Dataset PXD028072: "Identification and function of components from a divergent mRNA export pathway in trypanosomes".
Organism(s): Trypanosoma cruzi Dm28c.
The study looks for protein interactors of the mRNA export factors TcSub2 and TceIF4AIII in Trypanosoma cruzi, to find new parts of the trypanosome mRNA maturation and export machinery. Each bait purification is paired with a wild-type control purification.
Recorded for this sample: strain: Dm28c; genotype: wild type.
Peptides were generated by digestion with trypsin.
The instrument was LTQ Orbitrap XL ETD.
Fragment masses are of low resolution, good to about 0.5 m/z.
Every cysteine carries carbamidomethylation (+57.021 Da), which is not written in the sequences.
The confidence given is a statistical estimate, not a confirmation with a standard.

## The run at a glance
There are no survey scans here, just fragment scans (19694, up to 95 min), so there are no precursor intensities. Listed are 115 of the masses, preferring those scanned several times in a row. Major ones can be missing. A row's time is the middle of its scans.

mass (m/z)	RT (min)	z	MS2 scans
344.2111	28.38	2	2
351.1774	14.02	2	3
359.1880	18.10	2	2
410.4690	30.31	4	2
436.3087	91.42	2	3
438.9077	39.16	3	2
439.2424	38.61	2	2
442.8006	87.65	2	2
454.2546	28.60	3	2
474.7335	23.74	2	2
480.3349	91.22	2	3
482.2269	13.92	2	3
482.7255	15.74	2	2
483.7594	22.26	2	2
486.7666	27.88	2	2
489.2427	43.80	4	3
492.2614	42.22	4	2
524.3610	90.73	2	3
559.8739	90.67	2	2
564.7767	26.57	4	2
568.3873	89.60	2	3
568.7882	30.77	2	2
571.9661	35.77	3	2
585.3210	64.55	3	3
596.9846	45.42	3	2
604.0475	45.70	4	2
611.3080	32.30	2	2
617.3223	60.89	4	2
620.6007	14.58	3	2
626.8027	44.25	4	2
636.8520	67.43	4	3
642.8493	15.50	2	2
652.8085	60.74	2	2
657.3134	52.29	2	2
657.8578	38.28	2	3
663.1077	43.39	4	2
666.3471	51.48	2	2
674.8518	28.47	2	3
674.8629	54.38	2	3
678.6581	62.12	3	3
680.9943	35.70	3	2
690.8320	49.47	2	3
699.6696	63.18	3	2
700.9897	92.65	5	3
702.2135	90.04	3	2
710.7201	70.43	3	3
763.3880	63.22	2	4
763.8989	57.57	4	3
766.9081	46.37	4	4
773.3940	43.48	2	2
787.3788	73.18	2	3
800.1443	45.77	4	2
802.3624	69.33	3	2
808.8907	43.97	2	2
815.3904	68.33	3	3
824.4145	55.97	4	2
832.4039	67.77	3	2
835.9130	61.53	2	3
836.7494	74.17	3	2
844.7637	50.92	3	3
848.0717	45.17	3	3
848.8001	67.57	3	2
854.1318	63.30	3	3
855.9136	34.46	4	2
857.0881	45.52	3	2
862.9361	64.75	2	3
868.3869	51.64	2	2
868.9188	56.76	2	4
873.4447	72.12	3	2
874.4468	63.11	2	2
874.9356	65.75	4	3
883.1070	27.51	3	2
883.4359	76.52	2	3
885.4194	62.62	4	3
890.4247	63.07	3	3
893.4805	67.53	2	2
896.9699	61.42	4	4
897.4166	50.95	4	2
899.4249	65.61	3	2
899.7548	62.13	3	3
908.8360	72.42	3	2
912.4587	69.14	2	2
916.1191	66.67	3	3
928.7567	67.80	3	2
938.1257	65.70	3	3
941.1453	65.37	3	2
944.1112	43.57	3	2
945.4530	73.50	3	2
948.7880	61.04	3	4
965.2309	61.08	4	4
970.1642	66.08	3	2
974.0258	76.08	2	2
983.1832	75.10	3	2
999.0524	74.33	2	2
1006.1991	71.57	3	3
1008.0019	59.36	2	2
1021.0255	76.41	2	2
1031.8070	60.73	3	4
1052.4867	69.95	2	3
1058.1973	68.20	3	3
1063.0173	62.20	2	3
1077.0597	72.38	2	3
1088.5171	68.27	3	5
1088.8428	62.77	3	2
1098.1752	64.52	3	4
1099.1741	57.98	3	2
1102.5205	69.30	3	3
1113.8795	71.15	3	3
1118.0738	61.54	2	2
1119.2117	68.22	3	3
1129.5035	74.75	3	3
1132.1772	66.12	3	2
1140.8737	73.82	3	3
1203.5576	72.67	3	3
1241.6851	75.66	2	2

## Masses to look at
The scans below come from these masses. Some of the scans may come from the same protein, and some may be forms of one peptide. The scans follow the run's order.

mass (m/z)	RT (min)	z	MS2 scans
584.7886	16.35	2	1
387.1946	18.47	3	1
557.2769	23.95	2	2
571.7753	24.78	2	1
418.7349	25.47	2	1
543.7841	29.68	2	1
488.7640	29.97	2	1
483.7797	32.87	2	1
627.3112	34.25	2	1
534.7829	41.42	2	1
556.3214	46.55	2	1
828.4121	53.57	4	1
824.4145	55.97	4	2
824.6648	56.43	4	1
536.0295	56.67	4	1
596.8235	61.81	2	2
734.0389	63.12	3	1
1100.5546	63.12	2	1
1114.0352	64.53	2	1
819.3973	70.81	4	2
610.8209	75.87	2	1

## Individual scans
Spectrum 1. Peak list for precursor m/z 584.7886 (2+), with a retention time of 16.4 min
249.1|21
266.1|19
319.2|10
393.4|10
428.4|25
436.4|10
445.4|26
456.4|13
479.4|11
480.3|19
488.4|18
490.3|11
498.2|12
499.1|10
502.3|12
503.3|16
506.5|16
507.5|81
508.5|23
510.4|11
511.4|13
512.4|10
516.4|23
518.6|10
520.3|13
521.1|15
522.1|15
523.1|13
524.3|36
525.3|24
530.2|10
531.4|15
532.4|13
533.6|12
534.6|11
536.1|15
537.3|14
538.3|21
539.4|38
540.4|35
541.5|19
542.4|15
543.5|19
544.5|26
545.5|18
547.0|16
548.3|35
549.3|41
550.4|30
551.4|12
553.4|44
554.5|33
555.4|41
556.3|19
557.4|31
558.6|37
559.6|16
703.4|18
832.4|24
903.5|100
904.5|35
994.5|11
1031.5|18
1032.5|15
Peptide call: HQAEEEAAKR
Assignment confidence: 99%
Alternative assignments: none in contention
Fragment annotation: 445.4 y4, 703.4 y6, 832.4 y7, 903.5 y8, 1031.5 y9, 516.4 y9(2+), 266.1 b2, 994.5 b9, 249.1 b2-NH3, 319.2 b3-H2O, 904.5 y8 M+1, 1032.5 y9 M+1

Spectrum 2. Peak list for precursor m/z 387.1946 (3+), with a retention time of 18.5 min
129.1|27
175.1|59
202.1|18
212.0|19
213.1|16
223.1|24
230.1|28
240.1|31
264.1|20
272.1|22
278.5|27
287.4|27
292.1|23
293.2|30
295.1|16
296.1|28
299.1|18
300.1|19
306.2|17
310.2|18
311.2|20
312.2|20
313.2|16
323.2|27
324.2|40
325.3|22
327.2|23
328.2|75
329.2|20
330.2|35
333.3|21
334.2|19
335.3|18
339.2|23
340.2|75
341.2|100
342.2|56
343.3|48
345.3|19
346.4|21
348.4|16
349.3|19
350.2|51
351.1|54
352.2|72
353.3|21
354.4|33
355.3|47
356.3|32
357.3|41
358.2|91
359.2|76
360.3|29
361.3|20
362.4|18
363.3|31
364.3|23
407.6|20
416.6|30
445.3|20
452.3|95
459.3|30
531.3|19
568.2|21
Peptide call: QQAEEEAAKR
Assignment confidence: 99%
Alternative assignments: none in contention
Fragment annotation: 175.1 y1, 445.3 y4, 352.2 y6(2+), 452.3 y8(2+), 328.2 b3, 358.2 b6(2+), 300.1 a3

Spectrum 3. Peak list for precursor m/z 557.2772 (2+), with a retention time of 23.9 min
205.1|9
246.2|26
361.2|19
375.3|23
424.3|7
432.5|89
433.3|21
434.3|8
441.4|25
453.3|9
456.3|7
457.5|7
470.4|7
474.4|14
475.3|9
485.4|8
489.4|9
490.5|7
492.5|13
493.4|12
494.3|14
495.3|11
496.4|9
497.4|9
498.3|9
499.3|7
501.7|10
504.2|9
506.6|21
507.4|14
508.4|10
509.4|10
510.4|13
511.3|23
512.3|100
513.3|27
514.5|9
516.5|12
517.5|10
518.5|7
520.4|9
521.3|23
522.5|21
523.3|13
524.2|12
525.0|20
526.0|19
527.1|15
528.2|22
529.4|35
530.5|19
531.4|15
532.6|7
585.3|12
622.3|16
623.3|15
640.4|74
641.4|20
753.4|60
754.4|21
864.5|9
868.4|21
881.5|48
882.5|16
Peptide call: TMQIQHEAR
Assignment confidence: 99%
Alternative assignments: none in contention
Fragment annotation: 246.2 y2, 375.3 y3, 512.3 y4, 640.4 y5, 753.4 y6, 881.5 y7, 441.4 y7(2+), 361.2 b3, 474.4 b4, 868.4 b7, 470.4 b8(2+), 494.3 y4-H2O, 622.3 y5-H2O, 864.5 y7-NH3, 456.3 b4-H2O, 585.3 b5-NH3, 205.1 a2, 513.3 y4 M+1, 641.4 y5 M+1, 754.4 y6 M+1, 882.5 y7 M+1

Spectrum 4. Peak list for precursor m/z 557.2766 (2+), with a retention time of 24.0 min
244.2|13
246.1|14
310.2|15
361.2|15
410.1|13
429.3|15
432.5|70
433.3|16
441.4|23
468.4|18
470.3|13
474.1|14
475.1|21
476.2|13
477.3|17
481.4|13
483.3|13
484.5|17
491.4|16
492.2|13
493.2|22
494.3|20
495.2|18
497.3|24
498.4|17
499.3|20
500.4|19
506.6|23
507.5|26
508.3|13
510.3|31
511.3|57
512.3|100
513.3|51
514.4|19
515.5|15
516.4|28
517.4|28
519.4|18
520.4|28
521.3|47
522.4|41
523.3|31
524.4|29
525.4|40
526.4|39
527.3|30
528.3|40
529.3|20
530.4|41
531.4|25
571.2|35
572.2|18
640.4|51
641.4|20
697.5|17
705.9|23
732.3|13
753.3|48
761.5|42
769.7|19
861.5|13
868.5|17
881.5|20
The same precursor as scan 3 and at about the same time. Recurring here: scan 3's b3, b7, y2, y4, y5, y6, y7 and y7(2+).
Peptide call: TMQIQHEAR
Assignment confidence: 99%
Alternative assignments: none in contention
Fragment annotation: 246.1 y2, 512.3 y4, 640.4 y5, 753.3 y6, 881.5 y7, 441.4 y7(2+), 361.2 b3, 868.5 b7, 641.4 y5 M+1

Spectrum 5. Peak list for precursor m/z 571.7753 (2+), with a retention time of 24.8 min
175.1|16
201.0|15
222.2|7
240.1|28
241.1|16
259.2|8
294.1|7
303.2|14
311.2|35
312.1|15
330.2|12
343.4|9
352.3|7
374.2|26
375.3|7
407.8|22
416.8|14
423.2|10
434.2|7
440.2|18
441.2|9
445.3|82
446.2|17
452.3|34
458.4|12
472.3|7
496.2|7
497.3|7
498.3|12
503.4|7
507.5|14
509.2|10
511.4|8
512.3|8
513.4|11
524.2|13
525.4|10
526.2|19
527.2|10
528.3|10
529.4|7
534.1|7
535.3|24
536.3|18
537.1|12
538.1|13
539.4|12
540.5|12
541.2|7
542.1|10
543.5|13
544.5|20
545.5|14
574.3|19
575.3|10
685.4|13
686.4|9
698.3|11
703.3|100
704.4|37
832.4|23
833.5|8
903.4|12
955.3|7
Relative to scan 2, the neutral mass is about 17.03 Da lighter. The peaks in common include that scan's y1, y4, y6(2+) and y8(2+). Moved by the same mass: scan 2's b3 to 311.2.
Peptide call: [Gln->pyro-Glu]-QQAEEEAAKR
Assignment confidence: 99%
Alternative assignments: none in contention
Fragment annotation: 175.1 y1, 303.2 y2, 374.2 y3, 445.3 y4, 574.3 y5, 703.3 y6, 352.3 y6(2+), 832.4 y7, 416.8 y7(2+), 903.4 y8, 452.3 y8(2+), 240.1 b2, 311.2 b3, 440.2 b4, 698.3 b6, 222.2 b2-H2O, 294.1 b3-NH3, 423.2 b4-NH3, 541.2 a5, 375.3 y3 M+1, 446.2 y4 M+1, 704.4 y6 M+1, 833.5 y7 M+1

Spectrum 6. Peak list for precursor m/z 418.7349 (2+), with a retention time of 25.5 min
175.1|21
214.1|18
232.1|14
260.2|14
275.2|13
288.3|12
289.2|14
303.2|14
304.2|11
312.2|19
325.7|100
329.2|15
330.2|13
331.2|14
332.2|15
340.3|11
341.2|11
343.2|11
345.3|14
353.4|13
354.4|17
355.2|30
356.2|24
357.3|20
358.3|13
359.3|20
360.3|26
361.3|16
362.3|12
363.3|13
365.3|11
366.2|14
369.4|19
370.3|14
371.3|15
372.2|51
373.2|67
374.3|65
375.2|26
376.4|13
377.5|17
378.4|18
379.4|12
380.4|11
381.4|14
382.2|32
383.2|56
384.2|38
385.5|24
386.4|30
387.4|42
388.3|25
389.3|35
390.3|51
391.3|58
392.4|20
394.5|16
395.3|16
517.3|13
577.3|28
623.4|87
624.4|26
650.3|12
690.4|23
Peptide call: GRYAEIK
Assignment confidence: 35%
Alternative assignments: none in contention
Fragment annotation: 260.2 y2, 389.3 y3, 623.4 y5, 390.3 y6(2+), 214.1 b2, 577.3 b5, 690.4 b6, 359.3 b3-H2O, 360.3 b3-NH3, 624.4 y5 M+1

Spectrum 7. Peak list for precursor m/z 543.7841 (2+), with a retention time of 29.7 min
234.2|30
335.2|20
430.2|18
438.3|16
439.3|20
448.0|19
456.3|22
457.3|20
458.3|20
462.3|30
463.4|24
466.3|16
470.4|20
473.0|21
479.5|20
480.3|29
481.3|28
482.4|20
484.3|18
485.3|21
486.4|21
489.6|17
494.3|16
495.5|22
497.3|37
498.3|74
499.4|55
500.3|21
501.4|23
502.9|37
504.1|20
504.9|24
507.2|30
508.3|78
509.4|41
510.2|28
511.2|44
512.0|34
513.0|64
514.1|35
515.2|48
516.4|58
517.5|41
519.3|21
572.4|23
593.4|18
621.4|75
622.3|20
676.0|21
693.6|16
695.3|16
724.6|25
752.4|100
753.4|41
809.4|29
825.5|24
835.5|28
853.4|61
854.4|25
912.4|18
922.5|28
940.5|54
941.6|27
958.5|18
Peptide call: RLTSYMTSK
Assignment confidence: 98%
Alternative assignments: none in contention
Fragment annotation: 234.2 y2, 335.2 y3, 466.3 y4, 458.3 b4, 621.4 b5, 752.4 b6, 853.4 b7, 940.5 b8, 835.5 b7-H2O, 922.5 b8-H2O, 912.4 y8-H2O or a8, 622.3 b5 M+1, 753.4 b6 M+1, 854.4 b7 M+1, 941.6 b8 M+1

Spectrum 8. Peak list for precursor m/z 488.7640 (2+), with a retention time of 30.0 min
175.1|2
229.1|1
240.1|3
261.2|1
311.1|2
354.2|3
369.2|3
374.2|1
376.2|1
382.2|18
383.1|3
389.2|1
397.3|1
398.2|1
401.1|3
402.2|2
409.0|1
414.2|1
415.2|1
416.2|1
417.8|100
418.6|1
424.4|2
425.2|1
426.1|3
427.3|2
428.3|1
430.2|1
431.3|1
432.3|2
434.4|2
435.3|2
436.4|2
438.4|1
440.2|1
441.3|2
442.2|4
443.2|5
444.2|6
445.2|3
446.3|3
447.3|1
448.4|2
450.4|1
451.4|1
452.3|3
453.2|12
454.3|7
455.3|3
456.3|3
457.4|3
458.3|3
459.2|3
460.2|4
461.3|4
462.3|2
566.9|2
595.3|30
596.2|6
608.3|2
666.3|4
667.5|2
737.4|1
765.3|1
Peptide call: AAPAAPEPPR
Assignment confidence: 99%
Alternative assignments: none in contention
Fragment annotation: 369.2 y3, 595.3 y5, 666.3 y6, 417.8 y8(2+), 453.2 y9(2+), 240.1 b3, 311.1 b4, 382.2 b5, 354.2 a5, 383.1 b5 M+1, 596.2 y5 M+1, 667.5 y6 M+1

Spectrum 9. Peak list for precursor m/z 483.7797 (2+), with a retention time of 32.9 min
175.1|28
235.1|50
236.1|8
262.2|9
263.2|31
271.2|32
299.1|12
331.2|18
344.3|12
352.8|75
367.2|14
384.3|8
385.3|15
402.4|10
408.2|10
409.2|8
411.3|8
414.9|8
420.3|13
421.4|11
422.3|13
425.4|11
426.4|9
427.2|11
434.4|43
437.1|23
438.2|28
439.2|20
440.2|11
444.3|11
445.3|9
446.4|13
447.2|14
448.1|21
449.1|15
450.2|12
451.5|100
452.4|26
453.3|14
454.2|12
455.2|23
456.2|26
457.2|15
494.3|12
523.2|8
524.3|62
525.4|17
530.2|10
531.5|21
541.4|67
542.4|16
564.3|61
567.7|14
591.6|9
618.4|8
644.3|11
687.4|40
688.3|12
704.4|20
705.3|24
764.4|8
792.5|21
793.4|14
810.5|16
Peptide call: VYYPLRR
Assignment confidence: 95%
Alternative assignments: none in contention
Fragment annotation: 175.1 y1, 331.2 y2, 444.3 y3, 541.4 y4, 271.2 y4(2+), 704.4 y5, 352.8 y5(2+), 434.4 y6(2+), 263.2 b2, 523.2 b4, 792.5 b6, 524.3 y4-NH3, 687.4 y5-NH3, 408.2 b3-H2O, 235.1 a2, 525.4 y4-NH3 M+1, 542.4 y4 M+1, 688.3 y5-NH3 M+1, 793.4 b6 M+1

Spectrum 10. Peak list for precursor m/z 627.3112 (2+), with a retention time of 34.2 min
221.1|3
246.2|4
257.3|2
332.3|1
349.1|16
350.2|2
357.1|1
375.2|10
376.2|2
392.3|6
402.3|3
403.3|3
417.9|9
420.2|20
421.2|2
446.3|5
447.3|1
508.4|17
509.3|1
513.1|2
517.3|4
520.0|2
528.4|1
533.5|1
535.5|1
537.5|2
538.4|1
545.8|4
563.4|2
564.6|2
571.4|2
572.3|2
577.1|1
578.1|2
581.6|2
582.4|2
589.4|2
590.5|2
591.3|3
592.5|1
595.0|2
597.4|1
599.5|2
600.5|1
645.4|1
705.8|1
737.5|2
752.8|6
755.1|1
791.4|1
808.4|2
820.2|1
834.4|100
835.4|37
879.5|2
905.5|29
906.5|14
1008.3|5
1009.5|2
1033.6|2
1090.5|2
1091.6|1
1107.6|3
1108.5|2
Peptide call: YGQAPQYAEVK
Assignment confidence: 99%
Alternative assignments: none in contention
Fragment annotation: 246.2 y2, 375.2 y3, 446.3 y4, 737.5 y6, 834.4 y7, 417.9 y7(2+), 905.5 y8, 545.8 y10(2+), 221.1 b2, 349.1 b3, 420.2 b4, 808.4 b7, 879.5 b8, 1008.3 b9, 1107.6 b10, 591.3 y5-H2O, 508.4 y9-H2O(2+), 402.3 b4-H2O, 403.3 b4-NH3, 392.3 a4, 350.2 b3 M+1, 376.2 y3 M+1, 421.2 b4 M+1, 447.3 y4 M+1, 592.5 y5-H2O M+1, 835.4 y7 M+1, 906.5 y8 M+1, 1108.5 b10 M+1

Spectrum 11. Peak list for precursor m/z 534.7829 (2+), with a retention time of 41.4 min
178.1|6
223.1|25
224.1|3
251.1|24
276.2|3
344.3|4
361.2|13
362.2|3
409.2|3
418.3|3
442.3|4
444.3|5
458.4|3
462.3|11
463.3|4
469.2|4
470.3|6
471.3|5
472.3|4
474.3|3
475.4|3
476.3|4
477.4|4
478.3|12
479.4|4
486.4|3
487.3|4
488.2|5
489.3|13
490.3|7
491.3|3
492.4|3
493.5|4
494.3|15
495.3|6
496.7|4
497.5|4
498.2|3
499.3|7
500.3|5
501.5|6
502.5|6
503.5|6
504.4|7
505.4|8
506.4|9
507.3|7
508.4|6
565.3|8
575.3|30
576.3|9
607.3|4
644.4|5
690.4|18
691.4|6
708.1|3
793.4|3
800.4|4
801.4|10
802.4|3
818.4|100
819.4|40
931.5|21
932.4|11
Peptide call: HIQDLWTR
Assignment confidence: 99%
Alternative assignments: none in contention
Fragment annotation: 276.2 y2, 462.3 y3, 575.3 y4, 690.4 y5, 818.4 y6, 931.5 y7, 251.1 b2, 494.3 b4, 607.3 b5, 793.4 b6, 444.3 y3-H2O, 800.4 y6-H2O, 801.4 y6-NH3, 361.2 b3-H2O, 476.3 b4-H2O, 223.1 a2, 463.3 y3 M+1, 495.3 b4 M+1, 576.3 y4 M+1, 691.4 y5 M+1, 802.4 y6-NH3 M+1, 819.4 y6 M+1, 932.4 y7 M+1

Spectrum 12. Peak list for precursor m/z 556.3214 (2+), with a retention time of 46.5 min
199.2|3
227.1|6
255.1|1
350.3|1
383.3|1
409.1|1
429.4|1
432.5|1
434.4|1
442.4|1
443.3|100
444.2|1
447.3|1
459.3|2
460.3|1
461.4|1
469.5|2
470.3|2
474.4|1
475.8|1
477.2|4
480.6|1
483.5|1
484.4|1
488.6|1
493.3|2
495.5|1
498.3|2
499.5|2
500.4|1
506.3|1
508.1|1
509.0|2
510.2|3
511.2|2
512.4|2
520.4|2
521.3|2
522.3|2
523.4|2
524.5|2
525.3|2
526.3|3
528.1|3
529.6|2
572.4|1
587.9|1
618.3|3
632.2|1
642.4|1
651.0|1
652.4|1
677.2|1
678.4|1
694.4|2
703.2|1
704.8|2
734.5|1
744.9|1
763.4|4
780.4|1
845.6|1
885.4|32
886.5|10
Peptide call: no peptide assigned

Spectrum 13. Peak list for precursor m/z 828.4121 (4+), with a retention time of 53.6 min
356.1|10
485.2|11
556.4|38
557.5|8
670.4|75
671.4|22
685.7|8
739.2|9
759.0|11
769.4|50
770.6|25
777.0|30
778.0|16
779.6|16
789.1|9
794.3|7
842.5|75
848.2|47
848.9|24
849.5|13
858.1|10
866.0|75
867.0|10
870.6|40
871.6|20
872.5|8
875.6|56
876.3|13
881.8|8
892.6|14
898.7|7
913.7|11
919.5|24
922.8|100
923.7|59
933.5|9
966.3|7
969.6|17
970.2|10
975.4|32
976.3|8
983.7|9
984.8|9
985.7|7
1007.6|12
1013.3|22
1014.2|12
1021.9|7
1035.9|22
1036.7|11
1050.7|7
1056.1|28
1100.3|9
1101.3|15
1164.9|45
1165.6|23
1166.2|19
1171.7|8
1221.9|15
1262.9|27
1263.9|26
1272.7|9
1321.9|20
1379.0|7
Peptide call: TM[Oxidation]QIQHEAREEFVDLPEEELTVNPALQK
Assignment confidence: 99%
Alternative assignments: none in contention
Fragment annotation: 556.4 y5, 670.4 y6, 769.4 y7, 870.6 y8, 983.7 y9, 848.9 y15(2+), 1021.9 y26(3+), 759.0 b12(2+), 866.0 b14(2+), 922.8 b15(2+), 1100.3 b18(2+), 1164.9 b19(2+), 777.0 b19(3+), 919.5 b23(3+), 975.4 b25(3+), 1262.9 b21-H2O(2+), 1035.9 y18(2+) or b17(2+), 557.5 y5 M+1, 671.4 y6 M+1, 871.6 y8 M+1

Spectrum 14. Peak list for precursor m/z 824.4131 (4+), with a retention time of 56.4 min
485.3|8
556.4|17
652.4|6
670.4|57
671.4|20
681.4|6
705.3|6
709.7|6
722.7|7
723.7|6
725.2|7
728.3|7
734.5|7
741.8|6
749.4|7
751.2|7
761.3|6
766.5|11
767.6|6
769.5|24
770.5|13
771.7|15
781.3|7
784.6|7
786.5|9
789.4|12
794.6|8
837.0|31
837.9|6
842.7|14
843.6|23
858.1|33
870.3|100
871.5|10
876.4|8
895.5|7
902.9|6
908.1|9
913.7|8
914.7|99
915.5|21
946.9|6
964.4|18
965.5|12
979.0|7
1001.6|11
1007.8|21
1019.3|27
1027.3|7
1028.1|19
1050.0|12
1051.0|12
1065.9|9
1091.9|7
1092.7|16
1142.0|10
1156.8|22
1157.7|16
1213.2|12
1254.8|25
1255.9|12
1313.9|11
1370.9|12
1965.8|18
Compared with scan 13, this peptide measures about 16.00 Da lighter. Shared peaks include that scan's y5, y6, y7 and y8. Shifted by that mass, divided by the ion's charge: that scan's b12(2+) to 751.2, b14(2+) to 858.1, b15(2+) to 914.7, b19(2+) to 1156.8, b19(3+) to 771.7.
Peptide call: TMQIQHEAREEFVDLPEEELTVNPALQK
Assignment confidence: 99%
Alternative assignments: none in contention
Fragment annotation: 556.4 y5, 670.4 y6, 769.5 y7, 870.3 y8, 1370.9 y12, 734.5 y13(2+), 786.5 y20(3+), 979.0 y25(3+), 751.2 b12(2+), 858.1 b14(2+), 914.7 b15(2+), 1156.8 b19(2+), 771.7 b19(3+), 1213.2 b20(2+), 1007.8 b26(3+), 652.4 y6-H2O, 1254.8 b21-H2O(2+), 837.0 b21-H2O(3+), 671.4 y6 M+1, 770.5 y7 M+1

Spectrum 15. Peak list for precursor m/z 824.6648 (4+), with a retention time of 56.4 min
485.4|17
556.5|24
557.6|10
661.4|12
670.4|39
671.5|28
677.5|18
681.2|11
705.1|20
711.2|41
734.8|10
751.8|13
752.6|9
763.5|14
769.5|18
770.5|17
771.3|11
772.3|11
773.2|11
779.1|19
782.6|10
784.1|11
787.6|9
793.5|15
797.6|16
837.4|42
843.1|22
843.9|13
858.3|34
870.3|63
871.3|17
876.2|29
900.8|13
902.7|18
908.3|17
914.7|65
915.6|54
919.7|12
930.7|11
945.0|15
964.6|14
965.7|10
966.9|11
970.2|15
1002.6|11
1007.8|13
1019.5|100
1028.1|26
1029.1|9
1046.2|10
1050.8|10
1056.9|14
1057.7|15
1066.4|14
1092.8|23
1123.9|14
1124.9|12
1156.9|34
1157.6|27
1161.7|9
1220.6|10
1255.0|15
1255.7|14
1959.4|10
Peptide call: TMQIQHEAREEFVDLPEEELTVNPALQK selected as M+1
Assignment confidence: 80%
Alternative assignments: none in contention
Fragment annotation: 556.5 y5, 670.4 y6, 769.5 y7, 870.3 y8, 677.5 b11(2+), 858.3 b14(2+), 914.7 b15(2+), 1156.9 b19(2+), 843.1 b21(3+), 970.2 b25(3+), 1007.8 b26(3+), 557.6 y5 M+1, 871.3 y8 M+1

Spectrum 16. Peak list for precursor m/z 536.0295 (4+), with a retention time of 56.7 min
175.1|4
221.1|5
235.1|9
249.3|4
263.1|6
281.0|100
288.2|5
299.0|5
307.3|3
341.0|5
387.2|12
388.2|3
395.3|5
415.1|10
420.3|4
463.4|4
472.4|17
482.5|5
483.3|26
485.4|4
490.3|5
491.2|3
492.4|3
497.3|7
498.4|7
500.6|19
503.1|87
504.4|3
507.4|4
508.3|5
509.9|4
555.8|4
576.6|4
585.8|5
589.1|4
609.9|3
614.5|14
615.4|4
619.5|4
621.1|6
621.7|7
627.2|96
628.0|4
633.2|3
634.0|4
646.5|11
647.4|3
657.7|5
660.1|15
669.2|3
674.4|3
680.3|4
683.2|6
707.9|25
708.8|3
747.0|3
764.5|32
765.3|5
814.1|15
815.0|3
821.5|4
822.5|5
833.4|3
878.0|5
Peptide call: YVDVLCEHHNFLVQVLR
Assignment confidence: 99%
Alternative assignments: none in contention
Fragment annotation: 175.1 y1, 288.2 y2, 387.2 y3, 614.5 y5, 627.2 y15(3+), 660.1 y16(3+), 263.1 b2, 707.9 b11(2+), 472.4 b11(3+), 764.5 b12(2+), 814.1 b13(2+), 235.1 a2, 388.2 y3 M+1, 615.4 y5 M+1

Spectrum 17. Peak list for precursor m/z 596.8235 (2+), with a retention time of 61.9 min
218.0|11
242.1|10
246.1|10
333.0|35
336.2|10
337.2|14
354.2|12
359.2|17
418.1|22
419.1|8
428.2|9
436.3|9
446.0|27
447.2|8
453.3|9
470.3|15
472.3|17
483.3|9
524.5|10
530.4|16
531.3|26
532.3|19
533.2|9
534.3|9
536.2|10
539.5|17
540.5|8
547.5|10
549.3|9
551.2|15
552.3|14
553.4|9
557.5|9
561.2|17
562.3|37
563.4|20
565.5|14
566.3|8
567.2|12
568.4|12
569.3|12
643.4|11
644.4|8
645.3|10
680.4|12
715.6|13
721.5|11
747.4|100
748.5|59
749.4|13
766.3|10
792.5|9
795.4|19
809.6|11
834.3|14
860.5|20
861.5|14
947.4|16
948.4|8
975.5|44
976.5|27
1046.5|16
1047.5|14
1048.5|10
Peptide call: GCDIFQIIVK
Assignment confidence: 99%
Alternative assignments: none in contention
Fragment annotation: 246.1 y2, 359.2 y3, 472.3 y4, 747.4 y6, 860.5 y7, 975.5 y8, 218.0 b2, 333.0 b3, 446.0 b4, 834.3 b7, 947.4 b8, 1046.5 b9, 418.1 a4, 748.5 y6 M+1, 861.5 y7 M+1, 948.4 b8 M+1, 976.5 y8 M+1

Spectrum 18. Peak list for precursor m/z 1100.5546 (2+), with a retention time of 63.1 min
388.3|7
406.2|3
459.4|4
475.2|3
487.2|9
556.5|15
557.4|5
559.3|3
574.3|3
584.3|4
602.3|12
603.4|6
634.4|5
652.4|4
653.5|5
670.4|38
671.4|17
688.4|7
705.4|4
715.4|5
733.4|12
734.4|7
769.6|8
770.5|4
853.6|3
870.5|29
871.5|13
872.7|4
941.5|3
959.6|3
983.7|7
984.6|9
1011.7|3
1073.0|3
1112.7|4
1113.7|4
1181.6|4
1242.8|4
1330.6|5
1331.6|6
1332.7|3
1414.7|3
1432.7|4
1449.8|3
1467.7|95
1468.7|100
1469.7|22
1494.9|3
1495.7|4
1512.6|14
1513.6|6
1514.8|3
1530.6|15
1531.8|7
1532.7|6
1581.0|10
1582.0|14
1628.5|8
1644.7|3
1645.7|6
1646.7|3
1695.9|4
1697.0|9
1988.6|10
Compared with scan 14, this peptide measures about 1094.53 Da lighter. Recurring here: scan 14's y5, y6, y7 and y8.
Peptide call: EEFVDLPEEELTVNPALQK
Assignment confidence: 99%
Alternative assignments: none in contention
Fragment annotation: 459.4 y4, 556.5 y5, 670.4 y6, 769.6 y7, 870.5 y8, 983.7 y9, 1112.7 y10, 1467.7 y13, 1581.0 y14, 1695.9 y15, 406.2 b3, 733.4 b6, 959.6 b8, 1330.6 b11, 1530.6 b13, 1644.7 b14, 652.4 y6-H2O, 653.5 y6-NH3, 853.6 y8-NH3, 1449.8 y13-H2O, 487.2 b4-H2O, 602.3 b5-H2O, 715.4 b6-H2O, 941.5 b8-H2O, 1512.6 b13-H2O, 705.4 a6, 557.4 y5 M+1, 603.4 b5-H2O M+1, 671.4 y6 M+1, 770.5 y7 M+1, 871.5 y8 M+1, 1468.7 y13 M+1, 1513.6 b13-H2O M+1, 1531.8 b13 M+1

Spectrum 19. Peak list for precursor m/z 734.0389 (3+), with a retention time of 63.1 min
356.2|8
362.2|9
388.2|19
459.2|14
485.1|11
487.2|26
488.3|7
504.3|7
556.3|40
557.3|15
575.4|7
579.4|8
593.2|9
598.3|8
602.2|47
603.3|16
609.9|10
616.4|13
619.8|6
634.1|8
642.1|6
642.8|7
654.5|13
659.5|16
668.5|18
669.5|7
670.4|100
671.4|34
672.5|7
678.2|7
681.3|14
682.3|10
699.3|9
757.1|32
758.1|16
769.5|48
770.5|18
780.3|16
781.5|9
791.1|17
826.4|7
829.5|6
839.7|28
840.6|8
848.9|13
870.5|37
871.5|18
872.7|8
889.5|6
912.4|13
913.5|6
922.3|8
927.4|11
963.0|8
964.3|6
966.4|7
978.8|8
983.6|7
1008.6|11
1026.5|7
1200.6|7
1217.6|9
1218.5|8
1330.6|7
Same neutral mass as scan 18, in a different charge state and at about the same time. Shared peaks include that scan's b11, y4, y5, y6, y7, y8 and y9.
Peptide call: EEFVDLPEEELTVNPALQK
Assignment confidence: 99%
Alternative assignments: none in contention
Fragment annotation: 388.2 y3, 459.2 y4, 556.3 y5, 670.4 y6, 769.5 y7, 870.5 y8, 983.6 y9, 791.1 y14(2+), 848.9 y15(2+), 1217.6 b10, 1330.6 b11, 487.2 b4-H2O, 602.2 b5-H2O, 757.1 b13-H2O(2+), 488.3 b4-H2O M+1, 557.3 y5 M+1, 603.3 b5-H2O M+1, 671.4 y6 M+1, 770.5 y7 M+1, 1218.5 b10 M+1

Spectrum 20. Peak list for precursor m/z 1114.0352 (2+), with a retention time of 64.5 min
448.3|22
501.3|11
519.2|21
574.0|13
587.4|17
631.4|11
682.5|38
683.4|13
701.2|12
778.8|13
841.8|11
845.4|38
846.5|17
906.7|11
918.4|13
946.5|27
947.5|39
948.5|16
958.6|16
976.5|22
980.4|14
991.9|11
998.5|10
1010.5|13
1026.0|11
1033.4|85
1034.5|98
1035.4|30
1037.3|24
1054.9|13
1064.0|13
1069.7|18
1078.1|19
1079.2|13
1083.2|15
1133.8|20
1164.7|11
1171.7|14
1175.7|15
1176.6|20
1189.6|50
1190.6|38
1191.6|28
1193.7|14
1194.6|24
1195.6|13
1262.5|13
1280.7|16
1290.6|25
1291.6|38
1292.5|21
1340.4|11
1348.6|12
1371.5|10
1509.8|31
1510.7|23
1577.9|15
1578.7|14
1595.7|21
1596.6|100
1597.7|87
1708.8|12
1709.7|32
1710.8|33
Peptide call: unidentified

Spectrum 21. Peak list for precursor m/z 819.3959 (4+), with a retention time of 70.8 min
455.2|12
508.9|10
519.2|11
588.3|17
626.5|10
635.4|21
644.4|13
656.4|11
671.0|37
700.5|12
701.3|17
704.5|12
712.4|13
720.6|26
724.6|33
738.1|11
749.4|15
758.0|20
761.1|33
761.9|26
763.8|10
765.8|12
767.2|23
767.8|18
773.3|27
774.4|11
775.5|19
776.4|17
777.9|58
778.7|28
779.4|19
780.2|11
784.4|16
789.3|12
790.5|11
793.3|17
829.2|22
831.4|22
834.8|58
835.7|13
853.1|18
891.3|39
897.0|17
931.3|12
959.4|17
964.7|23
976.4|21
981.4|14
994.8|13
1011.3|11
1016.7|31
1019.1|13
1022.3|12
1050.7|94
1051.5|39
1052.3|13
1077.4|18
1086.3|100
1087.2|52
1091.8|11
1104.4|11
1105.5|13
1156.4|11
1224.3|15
Peptide call: VEEDDLQFQAGDM[Oxidation]ILDVAGYSLHSLSHLR
Assignment confidence: 99%
Alternative assignments: none in contention
Fragment annotation: 712.4 y6, 671.0 y12(2+), 720.6 y13(2+), 777.9 y14(2+), 834.8 y15(2+), 891.3 y16(2+), 964.7 y17(2+), 1022.3 y18(2+), 1050.7 y19(2+), 1086.3 y20(2+), 724.6 y20(3+), 1016.7 y27(3+), 701.3 b6, 829.2 b7, 976.4 b8, 1104.4 b9, 455.2 b4-H2O

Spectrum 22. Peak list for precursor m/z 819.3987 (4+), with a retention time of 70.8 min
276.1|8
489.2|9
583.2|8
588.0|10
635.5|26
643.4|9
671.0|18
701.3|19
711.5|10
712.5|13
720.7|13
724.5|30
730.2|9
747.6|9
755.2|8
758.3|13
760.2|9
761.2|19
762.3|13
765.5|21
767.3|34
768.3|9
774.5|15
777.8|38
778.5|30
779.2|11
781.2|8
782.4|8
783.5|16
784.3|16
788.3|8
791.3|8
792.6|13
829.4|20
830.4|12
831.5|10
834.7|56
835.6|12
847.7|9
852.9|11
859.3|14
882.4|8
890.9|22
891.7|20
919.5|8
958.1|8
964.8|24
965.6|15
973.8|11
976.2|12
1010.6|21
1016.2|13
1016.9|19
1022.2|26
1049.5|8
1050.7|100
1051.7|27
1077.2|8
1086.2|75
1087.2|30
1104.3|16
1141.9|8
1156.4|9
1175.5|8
The same precursor as scan 21 and at about the same time. Recurring here: scan 21's y12(2+), y14(2+), y15(2+), y17(2+), y18(2+), y19(2+), y20(2+) and y20(3+).
Peptide call: VEEDDLQFQAGDM[Oxidation]ILDVAGYSLHSLSHLR
Assignment confidence: 99%
Alternative assignments: none in contention
Fragment annotation: 712.5 y6, 1049.5 y9, 635.5 y11(2+), 671.0 y12(2+), 777.8 y14(2+), 834.7 y15(2+), 964.8 y17(2+), 1022.2 y18(2+), 1050.7 y19(2+), 1086.2 y20(2+), 724.5 y20(3+), 767.3 y21(3+), 701.3 b6, 829.4 b7, 976.2 b8, 1175.5 b10, 1141.9 y21-NH3(2+), 830.4 b7 M+1

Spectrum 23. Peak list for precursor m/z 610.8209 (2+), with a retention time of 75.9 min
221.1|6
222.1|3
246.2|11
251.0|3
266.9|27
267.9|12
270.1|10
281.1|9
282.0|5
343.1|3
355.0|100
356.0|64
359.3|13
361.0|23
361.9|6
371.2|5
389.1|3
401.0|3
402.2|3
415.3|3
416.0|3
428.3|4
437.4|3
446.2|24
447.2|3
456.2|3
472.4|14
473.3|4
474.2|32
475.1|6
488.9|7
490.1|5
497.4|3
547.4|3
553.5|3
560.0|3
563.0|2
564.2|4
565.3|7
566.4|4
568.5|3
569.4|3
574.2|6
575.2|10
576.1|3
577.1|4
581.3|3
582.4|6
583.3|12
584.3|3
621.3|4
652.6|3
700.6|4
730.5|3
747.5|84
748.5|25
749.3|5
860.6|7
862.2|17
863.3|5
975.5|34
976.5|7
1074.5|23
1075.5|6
Relative to scan 17, the neutral mass is about 27.99 Da heavier. Shared peaks include scan 17's y2, y3, y4, y6, y7 and y8. Shifted by that mass: that scan's b3 to 361.0, b4 to 474.2, b7 to 862.2, b9 to 1074.5.
Peptide call: [Formyl]-GCDIFQIIVK
Assignment confidence: 90%
Alternative assignments: none in contention
Fragment annotation: 246.2 y2, 359.3 y3, 472.4 y4, 747.5 y6, 860.6 y7, 975.5 y8, 361.0 b3, 474.2 b4, 621.3 b5, 749.3 b6, 862.2 b7, 1074.5 b9, 582.4 y5-H2O, 583.3 y5-NH3, 730.5 y6-NH3, 343.1 b3-H2O, 456.2 b4-H2O, 446.2 a4, 361.9 b3 M+1, 473.3 y4 M+1, 475.1 b4 M+1, 584.3 y5-NH3 M+1, 748.5 y6 M+1, 863.3 b7 M+1, 976.5 y8 M+1, 1075.5 b9 M+1

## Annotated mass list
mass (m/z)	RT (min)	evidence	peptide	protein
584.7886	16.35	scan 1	HQAEEEAAKR	Transmembrane protein (V5BLW5)
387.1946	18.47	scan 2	QQAEEEAAKR	Transmembrane protein (V5BLW5)
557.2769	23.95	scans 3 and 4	TMQIQHEAR	Flagellum attachment zone protein 2 (A0A2V2V5M8)
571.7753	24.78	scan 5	[Gln->pyro-Glu]-QQAEEEAAKR	Transmembrane protein (V5BLW5)
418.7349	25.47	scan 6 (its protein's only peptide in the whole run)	GRYAEIK (only a guess)	V-SNARE coiled-coil homology domain-containing protein (A0A7J6XZS5), if the peptide is right (rests on one peptide)
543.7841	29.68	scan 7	RLTSYMTSK	Uncharacterized protein (A0A2V2VDJ1)
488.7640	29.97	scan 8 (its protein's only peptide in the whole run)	AAPAAPEPPR	3-hydroxyacyl-CoA dehydrogenase C-terminal domain-containing protein (V5BIQ4) (rests on one peptide)
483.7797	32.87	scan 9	VYYPLRR	Uncharacterized protein (A0A2V2VDJ1)
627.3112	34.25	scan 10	YGQAPQYAEVK	Uncharacterized protein (A0A2V2VDJ1)
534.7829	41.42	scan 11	HIQDLWTR	Uncharacterized protein (A0A2V2VDJ1)
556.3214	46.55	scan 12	unlabelled	-
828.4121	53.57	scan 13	TM[Oxidation]QIQHEAREEFVDLPEEELTVNPALQK	Flagellum attachment zone protein 2 (A0A2V2V5M8)
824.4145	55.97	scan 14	TMQIQHEAREEFVDLPEEELTVNPALQK	Flagellum attachment zone protein 2 (A0A2V2V5M8)
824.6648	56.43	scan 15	TMQIQHEAREEFVDLPEEELTVNPALQK selected as M+1 (uncertain)	Flagellum attachment zone protein 2 (A0A2V2V5M8), if the peptide is right
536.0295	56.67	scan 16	YVDVLCEHHNFLVQVLR	Flagellum attachment zone protein 2 (A0A2V2V5M8)
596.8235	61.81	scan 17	GCDIFQIIVK	Flagellum attachment zone protein 2 (A0A2V2V5M8)
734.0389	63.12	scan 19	EEFVDLPEEELTVNPALQK	Flagellum attachment zone protein 2 (A0A2V2V5M8)
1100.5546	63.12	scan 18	EEFVDLPEEELTVNPALQK	Flagellum attachment zone protein 2 (A0A2V2V5M8)
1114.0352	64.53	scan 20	unlabelled	-
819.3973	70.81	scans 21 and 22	VEEDDLQFQAGDM[Oxidation]ILDVAGYSLHSLSHLR	Flagellum attachment zone protein 2 (A0A2V2V5M8)
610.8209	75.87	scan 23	[Formyl]-GCDIFQIIVK	Flagellum attachment zone protein 2 (A0A2V2V5M8)

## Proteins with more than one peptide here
- Scans 1, 2 and 5: 2 peptides of Transmembrane protein (TCDM_02512, V5BLW5). These scans cover residues 101-110 and 121-130 of its 459 residues.
- Scans 3, 4, 13, 14, 16, 17, 18, 19, 21, 22 and 23: 6 peptides of Flagellum attachment zone protein 2 (C4B63_41g229, A0A2V2V5M8). These scans cover residues 1330-1358 and 1365-1419 of its 1420 residues. Scan 15 may belong here too.
- Scans 7, 9, 10 and 11: 4 peptides of Uncharacterized protein (C3747_51g228, A0A2V2VDJ1). These scans cover residues 43-49, 109-117, 126-133 and 190-200 of its 200 residues.